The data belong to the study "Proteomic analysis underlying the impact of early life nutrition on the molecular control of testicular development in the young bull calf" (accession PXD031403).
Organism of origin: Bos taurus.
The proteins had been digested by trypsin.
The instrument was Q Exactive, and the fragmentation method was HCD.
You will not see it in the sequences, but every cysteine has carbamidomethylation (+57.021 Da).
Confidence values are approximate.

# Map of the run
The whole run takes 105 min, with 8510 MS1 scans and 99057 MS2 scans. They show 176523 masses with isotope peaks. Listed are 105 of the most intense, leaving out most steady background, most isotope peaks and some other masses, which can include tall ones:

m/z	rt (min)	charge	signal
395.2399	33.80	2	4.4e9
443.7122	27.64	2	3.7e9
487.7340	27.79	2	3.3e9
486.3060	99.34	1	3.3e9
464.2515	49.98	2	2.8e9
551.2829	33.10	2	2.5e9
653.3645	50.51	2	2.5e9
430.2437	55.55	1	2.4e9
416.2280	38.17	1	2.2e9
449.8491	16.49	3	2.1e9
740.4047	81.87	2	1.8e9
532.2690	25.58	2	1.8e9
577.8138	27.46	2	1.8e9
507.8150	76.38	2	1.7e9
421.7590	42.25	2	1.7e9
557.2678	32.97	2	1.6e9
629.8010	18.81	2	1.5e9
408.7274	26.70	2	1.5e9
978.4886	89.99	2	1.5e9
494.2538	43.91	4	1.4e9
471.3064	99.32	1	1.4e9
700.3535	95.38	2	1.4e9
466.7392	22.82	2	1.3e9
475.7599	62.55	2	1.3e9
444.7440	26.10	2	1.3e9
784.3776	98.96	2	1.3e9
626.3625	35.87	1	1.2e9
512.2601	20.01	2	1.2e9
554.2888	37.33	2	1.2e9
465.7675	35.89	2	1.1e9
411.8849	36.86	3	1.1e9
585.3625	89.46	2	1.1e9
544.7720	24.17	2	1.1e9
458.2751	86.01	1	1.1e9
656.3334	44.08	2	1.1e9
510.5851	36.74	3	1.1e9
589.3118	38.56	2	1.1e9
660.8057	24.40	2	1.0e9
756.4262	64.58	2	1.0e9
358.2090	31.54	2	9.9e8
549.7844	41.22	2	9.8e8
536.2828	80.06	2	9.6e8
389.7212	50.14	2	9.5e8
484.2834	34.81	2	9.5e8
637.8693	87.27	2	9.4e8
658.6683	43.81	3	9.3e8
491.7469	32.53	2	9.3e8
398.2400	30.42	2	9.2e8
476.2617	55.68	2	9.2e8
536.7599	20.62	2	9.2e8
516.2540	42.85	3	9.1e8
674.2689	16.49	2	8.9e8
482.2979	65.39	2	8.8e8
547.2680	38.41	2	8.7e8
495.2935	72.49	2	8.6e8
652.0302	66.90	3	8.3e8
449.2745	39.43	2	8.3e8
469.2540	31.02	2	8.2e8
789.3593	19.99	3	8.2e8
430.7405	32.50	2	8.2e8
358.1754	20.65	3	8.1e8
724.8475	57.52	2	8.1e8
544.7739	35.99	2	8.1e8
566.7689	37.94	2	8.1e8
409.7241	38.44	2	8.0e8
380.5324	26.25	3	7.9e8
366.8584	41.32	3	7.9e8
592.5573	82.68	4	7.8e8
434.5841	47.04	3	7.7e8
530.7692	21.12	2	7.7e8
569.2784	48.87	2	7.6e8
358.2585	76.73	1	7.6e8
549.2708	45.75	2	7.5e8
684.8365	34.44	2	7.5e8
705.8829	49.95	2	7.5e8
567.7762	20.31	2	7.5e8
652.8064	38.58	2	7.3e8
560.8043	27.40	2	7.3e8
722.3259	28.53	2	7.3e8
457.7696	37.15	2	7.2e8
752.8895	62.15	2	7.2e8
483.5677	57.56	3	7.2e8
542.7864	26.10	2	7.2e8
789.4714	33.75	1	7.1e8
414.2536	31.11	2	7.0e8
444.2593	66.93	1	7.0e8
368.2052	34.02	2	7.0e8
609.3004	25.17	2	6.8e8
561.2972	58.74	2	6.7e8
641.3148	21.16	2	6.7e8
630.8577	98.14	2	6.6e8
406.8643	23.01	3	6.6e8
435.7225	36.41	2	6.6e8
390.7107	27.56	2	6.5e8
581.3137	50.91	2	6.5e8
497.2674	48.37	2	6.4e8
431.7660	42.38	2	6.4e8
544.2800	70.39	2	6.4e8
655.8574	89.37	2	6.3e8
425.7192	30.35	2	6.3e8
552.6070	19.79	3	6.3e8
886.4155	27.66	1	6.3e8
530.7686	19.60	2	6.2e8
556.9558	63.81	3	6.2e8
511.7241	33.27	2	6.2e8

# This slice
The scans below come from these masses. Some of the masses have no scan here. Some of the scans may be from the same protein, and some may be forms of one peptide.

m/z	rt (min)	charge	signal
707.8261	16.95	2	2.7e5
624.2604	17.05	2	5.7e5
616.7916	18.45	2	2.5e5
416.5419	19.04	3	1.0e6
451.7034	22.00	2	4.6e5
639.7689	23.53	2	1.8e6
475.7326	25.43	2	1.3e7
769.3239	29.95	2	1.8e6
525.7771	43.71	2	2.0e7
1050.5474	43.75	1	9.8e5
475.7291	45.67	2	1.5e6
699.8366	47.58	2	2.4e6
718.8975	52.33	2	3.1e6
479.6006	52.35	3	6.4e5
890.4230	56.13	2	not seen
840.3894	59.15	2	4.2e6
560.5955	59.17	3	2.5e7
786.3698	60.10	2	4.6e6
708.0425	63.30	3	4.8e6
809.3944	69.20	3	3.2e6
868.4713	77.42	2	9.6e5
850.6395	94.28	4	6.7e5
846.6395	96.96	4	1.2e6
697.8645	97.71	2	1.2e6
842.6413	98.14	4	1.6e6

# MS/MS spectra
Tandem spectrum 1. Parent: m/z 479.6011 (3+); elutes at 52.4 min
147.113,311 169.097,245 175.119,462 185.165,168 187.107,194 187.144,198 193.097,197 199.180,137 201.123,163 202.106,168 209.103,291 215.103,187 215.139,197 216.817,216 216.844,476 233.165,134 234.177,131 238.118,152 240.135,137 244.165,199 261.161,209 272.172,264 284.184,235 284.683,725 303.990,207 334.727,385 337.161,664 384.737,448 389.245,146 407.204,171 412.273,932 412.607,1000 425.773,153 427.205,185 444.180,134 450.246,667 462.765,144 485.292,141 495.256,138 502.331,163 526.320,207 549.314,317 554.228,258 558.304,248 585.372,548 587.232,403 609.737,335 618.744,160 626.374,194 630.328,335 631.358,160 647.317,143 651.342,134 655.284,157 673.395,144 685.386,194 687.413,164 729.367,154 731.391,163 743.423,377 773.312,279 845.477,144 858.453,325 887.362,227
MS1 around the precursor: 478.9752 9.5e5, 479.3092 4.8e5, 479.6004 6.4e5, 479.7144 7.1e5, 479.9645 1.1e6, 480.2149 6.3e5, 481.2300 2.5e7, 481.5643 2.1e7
Possible sequences:
1. PAAPSAPGTGQLTLR, fairly high, 85%
2. another sequence or form, very low, 15%
Assignments: b_2+ = 169.097, y_1+ = 175.119, b_3+ = 240.135, y_3+ = 389.245, y_9-H2O++ = 462.765, b_6+ = 495.256, y_4+ = 502.331, y_6+ = 687.413, y_8+ = 845.477

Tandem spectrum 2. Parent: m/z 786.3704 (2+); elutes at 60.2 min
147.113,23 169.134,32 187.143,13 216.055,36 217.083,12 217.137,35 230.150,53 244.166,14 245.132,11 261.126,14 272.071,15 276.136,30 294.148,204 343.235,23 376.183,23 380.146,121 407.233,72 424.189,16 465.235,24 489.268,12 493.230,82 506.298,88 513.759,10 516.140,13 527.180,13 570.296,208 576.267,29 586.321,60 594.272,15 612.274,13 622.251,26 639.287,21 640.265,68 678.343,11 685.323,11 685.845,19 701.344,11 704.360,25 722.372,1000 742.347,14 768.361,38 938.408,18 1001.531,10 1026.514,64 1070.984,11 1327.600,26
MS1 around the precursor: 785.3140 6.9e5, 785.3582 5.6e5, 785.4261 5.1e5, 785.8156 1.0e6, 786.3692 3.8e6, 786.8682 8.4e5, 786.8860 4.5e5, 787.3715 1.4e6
Possible sequences:
1. LMGDEPDLDPDINK, fairly high, 90%
Assignments: y_1+ = 147.113, a_2+ = 217.137, b_2+ = 245.132, y_8++ = 465.235, y_4+ = 489.268, y_9++ = 513.759, y_5+ = 586.321, y_6+ = 701.344, y_9+ = 1026.514, y_12+ = 1327.600

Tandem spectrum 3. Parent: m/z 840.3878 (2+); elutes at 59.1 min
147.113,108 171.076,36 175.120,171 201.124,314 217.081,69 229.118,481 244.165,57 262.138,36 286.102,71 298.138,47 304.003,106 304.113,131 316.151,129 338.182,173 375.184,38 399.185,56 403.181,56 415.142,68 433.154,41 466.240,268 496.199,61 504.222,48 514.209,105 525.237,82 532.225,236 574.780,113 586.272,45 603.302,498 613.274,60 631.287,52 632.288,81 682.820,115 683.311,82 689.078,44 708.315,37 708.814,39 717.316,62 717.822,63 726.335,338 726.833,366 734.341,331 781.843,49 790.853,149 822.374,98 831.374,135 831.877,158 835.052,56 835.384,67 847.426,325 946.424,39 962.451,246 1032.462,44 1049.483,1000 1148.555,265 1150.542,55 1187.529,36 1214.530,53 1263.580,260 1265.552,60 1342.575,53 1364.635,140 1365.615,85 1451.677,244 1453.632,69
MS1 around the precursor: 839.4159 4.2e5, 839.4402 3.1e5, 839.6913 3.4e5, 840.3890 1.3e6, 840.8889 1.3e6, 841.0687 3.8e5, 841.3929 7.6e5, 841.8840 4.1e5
Possible sequences:
1. VESTDVSDLMHQYR, high, 99%
Assignments: y_1+ = 175.120, a_2+ = 201.124, internal ES = 217.081, b_2+ = 229.118, internal STD-H2O = 286.102, b_3-H2O+ = 298.138, internal STD = 304.113, b_3+ = 316.151, y_2+ = 338.182, b_4-H2O+ = 399.185, internal STDV = 403.181, internal ESTD = 433.154, y_3+ = 466.240, b_5-H2O+ = 514.209, y_8++ = 525.237, b_5+ = 532.225, y_9++ = 574.780, y_4-NH3+ = 586.272, y_4+ = 603.302, b_6-H2O+ = 613.274, b_6+ = 631.287, y_10++ = 632.288, y_11++ = 682.820, y_5-NH3+ = 717.316, y_12-NH3++ = 717.822, y_12++ = 726.335, y_12++ iso1 = 726.833, y_5+ = 734.341, y_13-H2O++ = 781.843, y_13++ = 790.853, precursor-H2O++ = 831.374, precursor-NH3++ = 831.877, y_6+ = 847.426, b_9+ = 946.424, y_7+ = 962.451, y_8-NH3+ = 1032.462, y_8+ = 1049.483, y_9+ = 1148.555, b_11+ = 1214.530, y_10+ = 1263.580, b_12+ = 1342.575, y_11+ = 1364.635, y_12+ = 1451.677

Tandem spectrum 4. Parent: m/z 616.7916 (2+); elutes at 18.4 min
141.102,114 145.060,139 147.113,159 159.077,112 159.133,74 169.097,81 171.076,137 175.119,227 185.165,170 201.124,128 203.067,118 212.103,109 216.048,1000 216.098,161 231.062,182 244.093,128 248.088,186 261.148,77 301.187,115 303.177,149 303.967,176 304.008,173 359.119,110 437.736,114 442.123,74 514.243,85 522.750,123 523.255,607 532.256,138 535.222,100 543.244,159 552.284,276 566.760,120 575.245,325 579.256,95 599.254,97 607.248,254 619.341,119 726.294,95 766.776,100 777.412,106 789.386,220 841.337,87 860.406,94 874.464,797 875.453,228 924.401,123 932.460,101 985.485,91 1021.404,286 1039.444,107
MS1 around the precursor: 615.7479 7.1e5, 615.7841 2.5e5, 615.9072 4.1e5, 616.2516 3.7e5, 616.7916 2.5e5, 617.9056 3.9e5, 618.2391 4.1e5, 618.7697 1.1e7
Possible sequences:
1. DDQPSAASTVNK, fairly high, 90%
Assignments: y_1+ = 147.113, a_2+ = 203.067, b_2+ = 231.062, b_3+ = 359.119, y_9++ = 437.736, y_6+ = 619.341, y_8+ = 777.412, y_9+ = 874.464

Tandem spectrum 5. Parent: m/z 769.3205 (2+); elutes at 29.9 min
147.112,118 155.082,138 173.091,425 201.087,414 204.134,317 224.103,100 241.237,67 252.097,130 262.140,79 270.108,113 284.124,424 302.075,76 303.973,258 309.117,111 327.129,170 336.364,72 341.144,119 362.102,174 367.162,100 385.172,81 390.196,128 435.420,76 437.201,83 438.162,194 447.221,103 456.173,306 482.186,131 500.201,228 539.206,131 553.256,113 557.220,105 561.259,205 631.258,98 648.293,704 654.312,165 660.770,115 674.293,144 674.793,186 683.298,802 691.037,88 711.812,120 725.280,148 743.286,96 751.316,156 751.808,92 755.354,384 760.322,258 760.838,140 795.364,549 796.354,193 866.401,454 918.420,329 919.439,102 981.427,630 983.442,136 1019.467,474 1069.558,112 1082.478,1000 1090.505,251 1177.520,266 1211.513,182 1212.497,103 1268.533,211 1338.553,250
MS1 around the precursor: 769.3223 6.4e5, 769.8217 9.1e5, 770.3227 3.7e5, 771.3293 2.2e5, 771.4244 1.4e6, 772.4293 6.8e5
Possible sequences:
1. DGPGETDAFSNNEGK, high, 99%
Assignments: y_1+ = 147.112, internal GP = 155.082, y_2+ = 204.134, b_3-H2O+ = 252.097, b_3+ = 270.108, internal PGE = 284.124, b_4-H2O+ = 309.117, b_4+ = 327.129, internal GPGE = 341.144, internal PGET = 385.172, b_5-H2O+ = 438.162, y_4+ = 447.221, b_5+ = 456.173, internal PGETD = 500.201, b_6-H2O+ = 539.206, b_6+ = 557.220, y_5+ = 561.259, y_6-NH3+ = 631.258, y_6+ = 648.293, y_13-H2O++ = 674.293, y_13-NH3++ = 674.793, y_13++ = 683.298, y_14++ = 711.812, b_8-H2O+ = 725.280, b_8+ = 743.286, precursor-H2O++ = 760.322, y_7+ = 795.364, y_8+ = 866.401, y_9+ = 981.427, y_10+ = 1082.478, y_11+ = 1211.513, y_12+ = 1268.533

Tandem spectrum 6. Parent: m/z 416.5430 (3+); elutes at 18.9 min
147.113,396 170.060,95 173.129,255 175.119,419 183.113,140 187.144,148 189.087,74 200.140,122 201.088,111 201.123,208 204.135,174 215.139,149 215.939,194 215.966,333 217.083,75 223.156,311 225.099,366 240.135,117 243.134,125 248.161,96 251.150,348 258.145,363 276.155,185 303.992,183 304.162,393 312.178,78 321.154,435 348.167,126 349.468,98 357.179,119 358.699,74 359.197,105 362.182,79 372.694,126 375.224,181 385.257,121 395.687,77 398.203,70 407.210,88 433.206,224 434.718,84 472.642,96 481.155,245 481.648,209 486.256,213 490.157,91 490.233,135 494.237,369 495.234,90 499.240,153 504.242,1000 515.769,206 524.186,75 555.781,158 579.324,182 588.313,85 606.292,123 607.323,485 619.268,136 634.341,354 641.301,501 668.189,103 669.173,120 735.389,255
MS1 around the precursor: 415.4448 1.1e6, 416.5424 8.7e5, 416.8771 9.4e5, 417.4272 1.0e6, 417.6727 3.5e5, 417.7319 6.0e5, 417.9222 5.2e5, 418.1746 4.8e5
Possible sequences:
1. HLENIHAEER, high, 99%
Assignments: y_1+ = 175.119, internal AE = 201.088, internal LE-CO = 215.139, a_2+ = 223.156, internal LE = 243.134, b_2+ = 251.150, y_2+ = 304.162, y_5++ = 321.154, internal LEN = 357.179, b_3-H2O+ = 362.182, b_6++ = 372.694, y_3+ = 433.206, y_7++ = 434.718, y_8-H2O++ = 490.233, b_4+ = 494.237, y_8++ = 499.240, y_4+ = 504.242, y_9++ = 555.781, a_5+ = 579.324, b_5+ = 607.323, y_5+ = 641.301

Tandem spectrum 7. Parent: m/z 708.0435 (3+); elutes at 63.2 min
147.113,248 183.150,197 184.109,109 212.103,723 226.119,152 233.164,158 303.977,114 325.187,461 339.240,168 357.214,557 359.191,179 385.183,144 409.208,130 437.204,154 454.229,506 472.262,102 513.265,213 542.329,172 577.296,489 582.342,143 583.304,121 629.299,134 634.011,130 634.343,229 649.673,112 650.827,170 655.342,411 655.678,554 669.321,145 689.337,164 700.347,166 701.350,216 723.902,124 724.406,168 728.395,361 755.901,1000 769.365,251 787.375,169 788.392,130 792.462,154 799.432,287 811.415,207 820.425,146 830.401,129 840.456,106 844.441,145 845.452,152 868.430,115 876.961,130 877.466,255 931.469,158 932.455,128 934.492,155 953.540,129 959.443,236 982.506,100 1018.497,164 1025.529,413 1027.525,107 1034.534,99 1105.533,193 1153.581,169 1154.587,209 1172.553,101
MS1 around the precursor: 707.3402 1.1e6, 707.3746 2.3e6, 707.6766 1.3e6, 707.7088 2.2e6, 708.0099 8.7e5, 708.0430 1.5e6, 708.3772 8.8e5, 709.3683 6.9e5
Possible sequences:
1. SRGETGIEEPILEGHLGVTK, fairly high, 90%
Assignments: y_1+ = 147.113, y_11++ = 582.342, b_8+ = 830.401, y_8+ = 840.456, y_9+ = 953.540, b_9+ = 959.443
Likely also present: HTFSGVASVESSSGEAFHVGK (3+), giving b_8+ = 787.375, y_9+ = 931.469, y_10+ = 1018.497, y_11+ = 1105.533

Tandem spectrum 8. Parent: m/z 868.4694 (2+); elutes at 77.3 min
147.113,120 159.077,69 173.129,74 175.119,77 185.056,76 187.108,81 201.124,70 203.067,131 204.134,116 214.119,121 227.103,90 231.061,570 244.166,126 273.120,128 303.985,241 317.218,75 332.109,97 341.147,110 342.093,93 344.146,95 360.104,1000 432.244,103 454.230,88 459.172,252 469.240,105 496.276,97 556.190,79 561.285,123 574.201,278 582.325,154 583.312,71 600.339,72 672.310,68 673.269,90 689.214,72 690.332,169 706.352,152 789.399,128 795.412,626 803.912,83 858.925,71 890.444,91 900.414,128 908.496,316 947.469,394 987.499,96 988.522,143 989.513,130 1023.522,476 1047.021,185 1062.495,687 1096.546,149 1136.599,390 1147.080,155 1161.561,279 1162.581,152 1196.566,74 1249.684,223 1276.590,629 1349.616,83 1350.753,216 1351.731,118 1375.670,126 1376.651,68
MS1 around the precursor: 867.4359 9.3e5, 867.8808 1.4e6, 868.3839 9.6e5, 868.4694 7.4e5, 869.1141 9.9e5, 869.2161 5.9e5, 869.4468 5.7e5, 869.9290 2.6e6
Possible sequences:
1. GTNLTLIDLPGHESLR, high, 99%
Assignments: b_2+ = 159.077, y_1+ = 175.119, b_3+ = 273.120, b_5-H2O+ = 469.240, b_6-H2O+ = 582.325, b_6-NH3+ = 583.312, b_6+ = 600.339, y_7+ = 795.412, y_8+ = 908.496, y_9+ = 1023.522, y_10+ = 1136.599, y_11+ = 1249.684, y_12+ = 1350.753

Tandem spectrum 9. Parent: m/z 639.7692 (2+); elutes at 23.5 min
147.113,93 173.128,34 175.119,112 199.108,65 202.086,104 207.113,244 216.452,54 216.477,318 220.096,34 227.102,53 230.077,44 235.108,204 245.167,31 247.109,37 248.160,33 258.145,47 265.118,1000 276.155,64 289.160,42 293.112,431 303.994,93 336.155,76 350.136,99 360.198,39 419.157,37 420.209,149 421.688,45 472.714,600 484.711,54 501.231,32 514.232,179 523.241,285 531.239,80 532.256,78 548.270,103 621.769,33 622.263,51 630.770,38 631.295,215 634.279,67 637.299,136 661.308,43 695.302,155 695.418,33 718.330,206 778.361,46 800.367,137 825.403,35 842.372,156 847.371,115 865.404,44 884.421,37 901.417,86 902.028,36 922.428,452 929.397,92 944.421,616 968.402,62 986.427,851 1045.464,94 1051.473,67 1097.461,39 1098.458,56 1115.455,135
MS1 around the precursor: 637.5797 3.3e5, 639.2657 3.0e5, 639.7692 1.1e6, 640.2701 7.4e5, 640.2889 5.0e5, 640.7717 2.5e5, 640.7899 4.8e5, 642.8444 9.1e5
Possible sequences:
1. YEGSFM[Oxidation]QGSEK, high, 99%
Assignments: y_1+ = 147.113, internal SF-CO = 207.113, internal SF = 235.108, y_2-H2O+ = 258.145, a_2+ = 265.118, y_2+ = 276.155, b_2+ = 293.112, b_3+ = 350.136, b_4-H2O+ = 419.157, y_4+ = 420.209, y_7++ = 421.688, y_9-H2O++ = 484.711, y_5-NH3+ = 531.239, y_5+ = 548.270, precursor-H2O++ = 630.770, y_6+ = 695.302, y_7+ = 842.372, y_8-CH4SO+ = 865.404, y_9-CH4SO+ = 922.428, y_8+ = 929.397, y_9-H2O+ = 968.402, y_9+ = 986.427, y_10-CH4SO+ = 1051.473, y_10-H2O+ = 1097.461, y_10-NH3+ = 1098.458, y_10+ = 1115.455

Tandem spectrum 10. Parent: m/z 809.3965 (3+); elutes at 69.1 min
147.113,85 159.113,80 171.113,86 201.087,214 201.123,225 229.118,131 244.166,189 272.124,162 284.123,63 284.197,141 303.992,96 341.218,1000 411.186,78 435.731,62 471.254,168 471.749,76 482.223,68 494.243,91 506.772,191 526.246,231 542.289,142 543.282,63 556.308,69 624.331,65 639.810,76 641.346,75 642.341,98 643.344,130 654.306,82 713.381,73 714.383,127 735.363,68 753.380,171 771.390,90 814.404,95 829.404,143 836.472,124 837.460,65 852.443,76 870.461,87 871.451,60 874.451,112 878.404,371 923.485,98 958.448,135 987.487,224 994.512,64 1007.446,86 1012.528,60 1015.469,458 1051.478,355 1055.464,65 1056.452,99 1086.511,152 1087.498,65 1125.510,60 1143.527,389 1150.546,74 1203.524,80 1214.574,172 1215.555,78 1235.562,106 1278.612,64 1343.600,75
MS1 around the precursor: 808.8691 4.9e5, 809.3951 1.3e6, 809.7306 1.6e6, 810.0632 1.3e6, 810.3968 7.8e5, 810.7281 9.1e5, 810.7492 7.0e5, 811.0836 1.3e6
Possible sequences:
1. EVAEAATVVAAAEAGAGEDASSQPPK, high, 99%
Assignments: y_1+ = 147.113, y_3++ = 171.113, internal AE = 201.087, a_2+ = 201.123, b_2+ = 229.118, y_2+ = 244.166, internal AEA = 272.124, y_3+ = 341.218, b_4-H2O+ = 411.186, b_5-H2O+ = 482.223, y_5+ = 556.308, y_6+ = 643.344, b_7-H2O+ = 654.306, y_7+ = 714.383, b_8-H2O+ = 753.380, b_8+ = 771.390, y_8+ = 829.404, b_9-H2O+ = 852.443, b_9+ = 870.461, b_10-H2O+ = 923.485, y_9+ = 958.448, b_11-H2O+ = 994.512, b_11+ = 1012.528, y_10+ = 1015.469, y_11+ = 1086.511, y_12-H2O+ = 1125.510, y_12+ = 1143.527, y_13+ = 1214.574, y_14+ = 1343.600
Likely also present: AVLVDLEPGTM[Oxidation]DSVR (2+), giving b_3+ = 284.197, y_8+ = 878.404, y_9+ = 1007.446, y_11+ = 1235.562

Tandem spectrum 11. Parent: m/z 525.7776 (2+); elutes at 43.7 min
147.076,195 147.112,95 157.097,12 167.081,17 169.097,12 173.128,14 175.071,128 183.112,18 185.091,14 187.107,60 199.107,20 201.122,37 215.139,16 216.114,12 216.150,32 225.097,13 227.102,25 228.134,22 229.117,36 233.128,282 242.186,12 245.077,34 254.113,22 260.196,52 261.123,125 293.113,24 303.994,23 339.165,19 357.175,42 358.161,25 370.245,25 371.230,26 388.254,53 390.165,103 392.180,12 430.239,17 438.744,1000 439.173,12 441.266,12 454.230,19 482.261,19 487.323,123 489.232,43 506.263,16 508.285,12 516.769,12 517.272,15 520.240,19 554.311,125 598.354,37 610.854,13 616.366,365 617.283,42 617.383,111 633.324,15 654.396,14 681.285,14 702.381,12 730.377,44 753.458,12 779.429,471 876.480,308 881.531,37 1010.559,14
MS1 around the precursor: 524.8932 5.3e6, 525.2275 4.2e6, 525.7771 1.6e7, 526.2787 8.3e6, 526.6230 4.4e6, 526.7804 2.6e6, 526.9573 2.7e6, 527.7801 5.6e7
Possible sequences:
1. SSPYEVQLK, high, 99%
Assignments: a_2+ = 147.076, y_1+ = 147.112, internal SP-CO = 157.097, internal SP-H2O = 167.081, b_2+ = 175.071, internal SP = 185.091, internal EV-CO = 201.122, internal VQ = 228.134, internal EV = 229.117, internal PY-CO = 233.128, y_2-H2O+ = 242.186, b_3-H2O+ = 254.113, y_2+ = 260.196, internal PY = 261.123, internal YE = 293.113, internal EVQ-H2O = 339.165, internal EVQ = 357.175, y_3-H2O+ = 370.245, y_3-NH3+ = 371.230, y_3+ = 388.254, internal PYE = 390.165, internal YEV = 392.180, y_7++ = 438.744, y_8++ = 482.261, y_4+ = 487.323, internal PYEV = 489.232, precursor-H2O++ = 516.769, precursor-H2O++ iso1 = 517.272, internal YEVQ = 520.240, y_5-H2O+ = 598.354, y_5+ = 616.366, internal PYEVQL = 730.377, y_6+ = 779.429, y_7+ = 876.480

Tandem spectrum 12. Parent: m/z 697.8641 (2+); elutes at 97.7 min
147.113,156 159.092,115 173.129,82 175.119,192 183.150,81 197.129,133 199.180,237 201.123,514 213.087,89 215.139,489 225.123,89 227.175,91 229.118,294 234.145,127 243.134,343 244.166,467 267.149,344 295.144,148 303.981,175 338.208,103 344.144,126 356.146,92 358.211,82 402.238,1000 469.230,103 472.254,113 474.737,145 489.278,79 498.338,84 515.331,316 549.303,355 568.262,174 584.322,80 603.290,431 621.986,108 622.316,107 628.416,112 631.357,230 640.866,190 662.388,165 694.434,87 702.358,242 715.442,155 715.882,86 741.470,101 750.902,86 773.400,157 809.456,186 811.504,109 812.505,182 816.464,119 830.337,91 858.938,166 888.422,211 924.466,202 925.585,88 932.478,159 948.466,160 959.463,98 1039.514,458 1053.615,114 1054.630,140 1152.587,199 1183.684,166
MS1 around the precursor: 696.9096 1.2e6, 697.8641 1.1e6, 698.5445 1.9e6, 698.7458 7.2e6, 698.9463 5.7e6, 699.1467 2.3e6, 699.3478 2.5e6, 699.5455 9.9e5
Possible sequences:
1. ELIDDFIFPASK, high, 99%
Assignments: y_1+ = 147.113, a_2+ = 215.139, b_2-H2O+ = 225.123, y_2+ = 234.145, b_2+ = 243.134, b_3-H2O+ = 338.208, internal IDD = 344.144, internal IFP = 358.211, y_4+ = 402.238, y_5+ = 549.303, b_5-H2O+ = 568.262, y_6+ = 662.388, y_7+ = 809.456, y_9+ = 1039.514, y_10+ = 1152.587

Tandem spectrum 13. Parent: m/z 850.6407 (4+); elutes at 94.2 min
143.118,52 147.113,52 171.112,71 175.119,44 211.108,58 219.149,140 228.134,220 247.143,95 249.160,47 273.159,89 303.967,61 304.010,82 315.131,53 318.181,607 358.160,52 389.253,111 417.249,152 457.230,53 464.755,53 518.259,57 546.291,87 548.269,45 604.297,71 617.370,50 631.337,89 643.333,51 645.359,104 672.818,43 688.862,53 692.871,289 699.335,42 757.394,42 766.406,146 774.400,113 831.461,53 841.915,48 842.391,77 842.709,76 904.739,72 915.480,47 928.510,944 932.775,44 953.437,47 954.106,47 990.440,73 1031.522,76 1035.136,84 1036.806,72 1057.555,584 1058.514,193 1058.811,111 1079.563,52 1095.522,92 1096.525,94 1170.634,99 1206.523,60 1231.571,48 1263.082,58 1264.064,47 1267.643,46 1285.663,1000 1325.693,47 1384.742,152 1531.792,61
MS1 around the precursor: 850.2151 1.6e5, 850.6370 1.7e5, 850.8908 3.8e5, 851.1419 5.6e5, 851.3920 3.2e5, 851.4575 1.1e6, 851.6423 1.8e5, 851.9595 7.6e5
Possible sequences:
1. VQADQFWLSFEGRPM[Oxidation]DDEHPLEEYGLM[Oxidation]K, very low, 20%
2. VQADQFWLSFEGRP[Oxidation]MDDEHPLEEYGLM[Oxidation]K, very low, 10%
3. VQADQFWLSFEGRPM[Oxidation]DDEHP[Oxidation]LEEYGLMK, very low, 5%
4. another sequence or form, medium, 65%
The doubt is over which residue is modified.
Assignments (first sequence): y_1+ = 147.113, b_2-NH3+ = 211.108, b_2+ = 228.134, y_9++ = 548.269, y_11-NH3++ = 672.818, y_21+++ = 842.391, y_23+++ = 953.437, b_9-NH3+ = 1058.514, y_9+ = 1095.522, y_9+ iso1 = 1096.525, y_20++ = 1206.523, y_21++ = 1263.082

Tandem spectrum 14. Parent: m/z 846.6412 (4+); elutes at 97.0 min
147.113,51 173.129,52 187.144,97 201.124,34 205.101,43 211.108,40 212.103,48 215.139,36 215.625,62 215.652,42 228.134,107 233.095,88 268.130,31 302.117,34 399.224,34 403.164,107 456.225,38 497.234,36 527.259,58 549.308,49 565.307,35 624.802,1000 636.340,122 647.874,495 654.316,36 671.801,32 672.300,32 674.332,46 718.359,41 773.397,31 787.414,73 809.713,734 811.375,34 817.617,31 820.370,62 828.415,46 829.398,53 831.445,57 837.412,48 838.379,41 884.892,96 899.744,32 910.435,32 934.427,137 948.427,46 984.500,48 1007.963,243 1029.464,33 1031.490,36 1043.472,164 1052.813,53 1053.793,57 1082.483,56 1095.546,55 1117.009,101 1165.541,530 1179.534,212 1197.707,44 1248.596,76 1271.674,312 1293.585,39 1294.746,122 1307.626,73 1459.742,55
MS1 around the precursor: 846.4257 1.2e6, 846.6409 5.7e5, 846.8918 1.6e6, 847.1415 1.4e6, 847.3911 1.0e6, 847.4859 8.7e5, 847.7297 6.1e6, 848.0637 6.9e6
Possible sequences:
1. VQADQFWLSFEGRPMDDEHPLEEYGLM[Oxidation]K, low, 55%
2. another sequence or form, low, 45%
Assignments: y_1+ = 147.113, b_2-NH3+ = 211.108, b_2+ = 228.134, b_6-NH3+ = 672.300, y_17-H2O++ = 1007.963, y_26+++ = 1052.813, y_9+ = 1095.546

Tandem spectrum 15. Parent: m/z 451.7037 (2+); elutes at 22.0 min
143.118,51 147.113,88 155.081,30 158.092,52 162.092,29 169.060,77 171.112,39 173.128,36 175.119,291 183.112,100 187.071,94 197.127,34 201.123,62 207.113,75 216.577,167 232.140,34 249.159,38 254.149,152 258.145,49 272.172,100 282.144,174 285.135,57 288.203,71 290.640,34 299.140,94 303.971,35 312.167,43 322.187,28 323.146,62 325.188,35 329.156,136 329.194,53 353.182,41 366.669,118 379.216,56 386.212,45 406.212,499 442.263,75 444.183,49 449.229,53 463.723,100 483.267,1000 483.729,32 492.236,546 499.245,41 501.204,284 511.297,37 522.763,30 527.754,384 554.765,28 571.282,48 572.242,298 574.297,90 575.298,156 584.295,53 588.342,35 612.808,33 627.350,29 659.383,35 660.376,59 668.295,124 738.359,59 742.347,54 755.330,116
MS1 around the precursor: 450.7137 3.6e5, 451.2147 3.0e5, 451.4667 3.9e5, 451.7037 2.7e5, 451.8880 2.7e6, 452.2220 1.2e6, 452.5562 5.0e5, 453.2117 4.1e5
Possible sequences:
1. FSSENYR, fairly high, 90%
Assignments: y_1-NH3+ = 158.092, y_1+ = 175.119, a_2+ = 207.113, y_5+ = 668.295, y_6+ = 755.330

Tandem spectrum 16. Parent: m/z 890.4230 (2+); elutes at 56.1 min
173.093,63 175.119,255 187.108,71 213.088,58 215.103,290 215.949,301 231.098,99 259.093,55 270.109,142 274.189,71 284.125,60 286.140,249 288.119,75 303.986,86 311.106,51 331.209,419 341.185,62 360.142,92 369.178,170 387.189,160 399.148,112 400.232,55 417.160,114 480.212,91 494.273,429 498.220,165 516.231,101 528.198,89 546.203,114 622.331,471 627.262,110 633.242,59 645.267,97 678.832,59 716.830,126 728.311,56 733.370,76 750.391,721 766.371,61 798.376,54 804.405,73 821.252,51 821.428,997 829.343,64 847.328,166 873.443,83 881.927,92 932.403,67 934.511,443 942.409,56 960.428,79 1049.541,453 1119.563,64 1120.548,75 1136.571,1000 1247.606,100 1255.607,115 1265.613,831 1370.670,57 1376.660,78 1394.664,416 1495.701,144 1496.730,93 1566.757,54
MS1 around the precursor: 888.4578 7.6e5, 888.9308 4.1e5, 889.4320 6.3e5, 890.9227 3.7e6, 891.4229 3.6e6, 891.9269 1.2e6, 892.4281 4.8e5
Possible sequences: no reliable match
Some peaks fit a peptide that may have been co-isolated: VDATEESDLAQQYGVR (2+), giving y_1+ = 175.119, b_2+ = 215.103, y_2+ = 274.189, b_3+ = 286.140, y_3+ = 331.209, b_4+ = 387.189, y_4+ = 494.273, b_5+ = 516.231, y_5+ = 622.331, y_6+ = 750.391, y_7+ = 821.428, b_8+ = 847.328, y_8+ = 934.511, y_9+ = 1049.541, y_10+ = 1136.571, y_11+ = 1265.613, y_12+ = 1394.664, y_13+ = 1495.701

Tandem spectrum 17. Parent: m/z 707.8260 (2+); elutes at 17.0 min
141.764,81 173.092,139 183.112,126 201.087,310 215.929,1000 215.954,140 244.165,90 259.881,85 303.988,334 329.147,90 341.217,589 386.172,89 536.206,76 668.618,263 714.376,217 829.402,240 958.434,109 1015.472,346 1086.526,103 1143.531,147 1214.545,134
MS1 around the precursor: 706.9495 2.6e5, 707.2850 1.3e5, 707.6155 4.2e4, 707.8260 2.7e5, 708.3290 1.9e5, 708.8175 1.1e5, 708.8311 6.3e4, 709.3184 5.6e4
Compared with scan 10, this peptide measures about 1011.53 Da lighter. Shared peaks include scan 10's y_2+, y_3+, y_7+, y_8+, y_9+, y_10+, y_11+ and y_12+.
Possible sequences:
1. AEAGAGEDASSQPPK, high, 99%
Assignments: a_2+ = 173.092, b_2+ = 201.087, y_2+ = 244.165, b_4+ = 329.147, y_3+ = 341.217, y_7+ = 714.376, y_8+ = 829.402, y_9+ = 958.434, y_10+ = 1015.472, y_11+ = 1086.526, y_12+ = 1143.531, y_13+ = 1214.545

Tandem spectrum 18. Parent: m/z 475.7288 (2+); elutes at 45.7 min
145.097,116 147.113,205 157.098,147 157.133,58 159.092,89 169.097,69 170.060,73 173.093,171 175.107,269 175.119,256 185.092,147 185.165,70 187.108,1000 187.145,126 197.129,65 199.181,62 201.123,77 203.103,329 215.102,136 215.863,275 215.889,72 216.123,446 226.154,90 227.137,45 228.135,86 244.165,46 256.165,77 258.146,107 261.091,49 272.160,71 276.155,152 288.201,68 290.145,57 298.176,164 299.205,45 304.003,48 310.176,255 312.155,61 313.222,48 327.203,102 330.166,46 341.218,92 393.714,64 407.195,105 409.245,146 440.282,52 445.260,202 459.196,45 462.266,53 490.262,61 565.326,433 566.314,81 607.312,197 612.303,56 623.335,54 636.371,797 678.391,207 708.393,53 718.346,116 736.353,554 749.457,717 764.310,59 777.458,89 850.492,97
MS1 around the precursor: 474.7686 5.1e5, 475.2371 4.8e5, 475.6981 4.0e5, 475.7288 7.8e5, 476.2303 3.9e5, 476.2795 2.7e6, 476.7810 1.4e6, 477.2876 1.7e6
Possible sequences:
1. DVESLMEK, high, 99%
Assignments: y_1+ = 147.113, a_2+ = 187.108, b_2+ = 215.102, y_2-H2O+ = 258.146, y_2+ = 276.155, internal ESL-H2O = 312.155, internal ESL = 330.166, y_3+ = 407.195, y_5+ = 607.312, y_6-H2O+ = 718.346, y_6+ = 736.353

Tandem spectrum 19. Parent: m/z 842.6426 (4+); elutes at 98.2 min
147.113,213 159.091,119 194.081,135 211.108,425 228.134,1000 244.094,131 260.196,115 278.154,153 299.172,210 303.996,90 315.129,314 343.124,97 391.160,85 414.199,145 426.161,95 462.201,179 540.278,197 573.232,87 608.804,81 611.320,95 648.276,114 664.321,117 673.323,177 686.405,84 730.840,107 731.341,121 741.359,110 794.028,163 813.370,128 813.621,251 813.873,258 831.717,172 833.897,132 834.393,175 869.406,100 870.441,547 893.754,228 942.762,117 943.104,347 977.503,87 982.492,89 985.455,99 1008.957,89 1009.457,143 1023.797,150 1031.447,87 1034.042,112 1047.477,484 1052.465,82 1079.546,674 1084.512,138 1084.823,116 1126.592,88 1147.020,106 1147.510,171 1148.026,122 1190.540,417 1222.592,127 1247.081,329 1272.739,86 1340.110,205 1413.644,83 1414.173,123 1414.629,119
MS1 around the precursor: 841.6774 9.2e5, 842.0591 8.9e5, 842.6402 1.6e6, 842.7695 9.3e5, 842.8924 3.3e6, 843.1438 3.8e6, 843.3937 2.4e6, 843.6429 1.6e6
Possible sequences:
1. VQADQFWLSFEGRPMDDEHPLEEYGLMK, high, 99%
Assignments: y_1+ = 147.113, W immonium = 159.091, b_2-NH3+ = 211.108, b_2+ = 228.134, internal DQ = 244.094, y_2+ = 278.154, b_3+ = 299.172, internal QAD = 315.129, internal DQF = 391.160, b_4+ = 414.199, internal ADQF = 462.201, y_9++ = 540.278, y_10++ = 608.804, y_5+ = 611.320, y_11-H2O++ = 664.321, y_11++ = 673.323, y_12++ = 730.840, y_12++ iso1 = 731.341, y_20+++ = 794.028, y_21+++ = 831.717, y_7+ = 869.406, y_22+++ = 893.754, y_23+++ = 942.762, y_23+++ iso1 = 943.104, y_8+ = 982.492, y_24+++ = 985.455, y_17++ = 1008.957, y_17++ iso1 = 1009.457, y_25+++ = 1023.797, y_26+++ = 1047.477, y_9+ = 1079.546, y_19++ = 1147.020, y_20++ = 1190.540, b_10+ = 1222.592, y_21++ = 1247.081, y_22++ = 1340.110, y_23++ = 1413.644

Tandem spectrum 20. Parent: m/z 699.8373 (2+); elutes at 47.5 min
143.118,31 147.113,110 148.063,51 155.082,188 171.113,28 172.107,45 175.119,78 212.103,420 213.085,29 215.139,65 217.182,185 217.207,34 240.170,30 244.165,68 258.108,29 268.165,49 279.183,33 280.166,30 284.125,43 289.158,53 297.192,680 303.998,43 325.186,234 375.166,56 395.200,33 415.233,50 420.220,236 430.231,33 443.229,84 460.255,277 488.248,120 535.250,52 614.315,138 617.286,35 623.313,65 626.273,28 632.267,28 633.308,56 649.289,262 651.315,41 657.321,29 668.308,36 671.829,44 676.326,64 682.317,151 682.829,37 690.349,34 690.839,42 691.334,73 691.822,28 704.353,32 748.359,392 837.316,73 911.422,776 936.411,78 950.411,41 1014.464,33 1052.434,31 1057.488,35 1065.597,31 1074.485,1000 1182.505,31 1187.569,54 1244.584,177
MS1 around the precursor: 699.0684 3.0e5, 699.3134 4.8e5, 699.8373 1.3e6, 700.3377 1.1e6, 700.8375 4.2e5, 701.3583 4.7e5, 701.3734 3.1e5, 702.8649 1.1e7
Possible sequences:
1. GPGLYYVNDSGTR, high, 99%
Assignments: internal GL-CO = 143.118, b_2+ = 155.082, internal GL = 171.113, y_1+ = 175.119, b_3+ = 212.103, internal PGL = 268.165, a_4+ = 297.192, b_4+ = 325.186, y_4+ = 420.220, a_5+ = 460.255, b_5+ = 488.248, y_5+ = 535.250, y_6-NH3+ = 632.267, b_6-H2O+ = 633.308, y_6+ = 649.289, b_6+ = 651.315, y_7+ = 748.359, y_8+ = 911.422, y_9+ = 1074.485, y_10+ = 1187.569, y_11+ = 1244.584

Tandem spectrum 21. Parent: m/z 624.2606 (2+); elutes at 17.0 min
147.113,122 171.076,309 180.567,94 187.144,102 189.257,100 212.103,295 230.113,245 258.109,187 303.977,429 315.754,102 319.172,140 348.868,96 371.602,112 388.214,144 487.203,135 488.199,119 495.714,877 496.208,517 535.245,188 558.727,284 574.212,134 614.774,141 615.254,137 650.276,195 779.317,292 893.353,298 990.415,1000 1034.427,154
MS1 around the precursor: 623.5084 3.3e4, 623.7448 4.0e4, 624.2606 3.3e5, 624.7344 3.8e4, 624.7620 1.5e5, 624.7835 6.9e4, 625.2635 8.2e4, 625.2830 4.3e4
Possible sequences:
1. [Acetyl]-AGSPNEDSEGSR, high, 99%
Assignments: b_2+ = 171.076, internal PN = 212.103, a_3+ = 230.113, b_3+ = 258.109, y_3+ = 319.172, y_9-NH3++ = 487.203, y_9++ = 495.714, y_5+ = 535.245, y_11-H2O++ = 558.727, precursor-H2O++ = 615.254, y_6+ = 650.276, y_7+ = 779.317, y_8+ = 893.353, y_9+ = 990.415

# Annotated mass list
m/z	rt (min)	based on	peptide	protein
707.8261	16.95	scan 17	AEAGAGEDASSQPPK	VAT1
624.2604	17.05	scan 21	[Acetyl]-AGSPNEDSEGSR	OARD1
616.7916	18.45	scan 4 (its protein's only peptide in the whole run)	DDQPSAASTVNK	RIPOR1 (rests on one peptide)
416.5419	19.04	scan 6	HLENIHAEER	CCDC91
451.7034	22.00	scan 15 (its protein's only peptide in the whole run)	FSSENYR	ALKBH5 (rests on one peptide)
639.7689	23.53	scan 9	YEGSFM[Oxidation]QGSEK	C6
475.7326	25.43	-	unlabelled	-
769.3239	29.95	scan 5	DGPGETDAFSNNEGK	GLS
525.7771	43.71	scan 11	SSPYEVQLK	ISG15
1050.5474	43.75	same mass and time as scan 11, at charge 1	SSPYEVQLK	ISG15
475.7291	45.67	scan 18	DVESLMEK	CCDC91
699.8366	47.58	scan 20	GPGLYYVNDSGTR	a variant or close relative of PSMB8
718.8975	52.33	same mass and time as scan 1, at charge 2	PAAPSAPGTGQLTLR	VAT1
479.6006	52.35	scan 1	PAAPSAPGTGQLTLR	VAT1
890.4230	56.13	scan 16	unlabelled	-
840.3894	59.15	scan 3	VESTDVSDLMHQYR	PSMB8
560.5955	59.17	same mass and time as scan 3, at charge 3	VESTDVSDLMHQYR	PSMB8
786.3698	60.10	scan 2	LMGDEPDLDPDINK	USP9X
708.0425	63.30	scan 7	SRGETGIEEPILEGHLGVTK	a variant or close relative of USP9X
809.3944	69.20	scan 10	EVAEAATVVAAAEAGAGEDASSQPPK	VAT1
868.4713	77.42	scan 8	GTNLTLIDLPGHESLR	Signal recognition particle receptor subunit beta (A0AAA9TYX6)
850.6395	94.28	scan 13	VQADQFWLSFEGRPM[Oxidation]DDEHPLEEYGLM[Oxidation]K (only a guess)	ISG15, if the peptide is right
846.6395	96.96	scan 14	VQADQFWLSFEGRPMDDEHPLEEYGLM[Oxidation]K (uncertain)	ISG15, if the peptide is right
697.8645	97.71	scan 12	ELIDDFIFPASK	a variant or close relative of USP9X
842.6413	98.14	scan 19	VQADQFWLSFEGRPMDDEHPLEEYGLMK	ISG15

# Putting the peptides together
- Scans 1, 10 and 17: 3 peptides of Synaptic vesicle membrane protein VAT-1 homolog (VAT1, F1MUP9). These scans cover residues 6-31 and 77-91 of its 402 residues.
- Scans 2, 7 and 12: 3 peptides of ubiquitinyl hydrolase 1 (USP9X, G5E630) or of its close relatives.
- Scans 3 and 20: 2 peptides of Proteasome subunit beta type-8 (PSMB8, Q3T112) or of its close relatives.
- Scans 6 and 18: 2 peptides of Coiled-coil domain containing 91 (CCDC91, A0A3Q1LKF0). These scans cover residues 160-167 and 330-339 of its 443 residues.
- Scans 11 and 19: 2 peptides of Ubiquitin-like protein ISG15 (ISG15, O02741). These scans cover residues 90-98 and 114-141 of its 154 residues. Scans 13 and 14 may belong here too.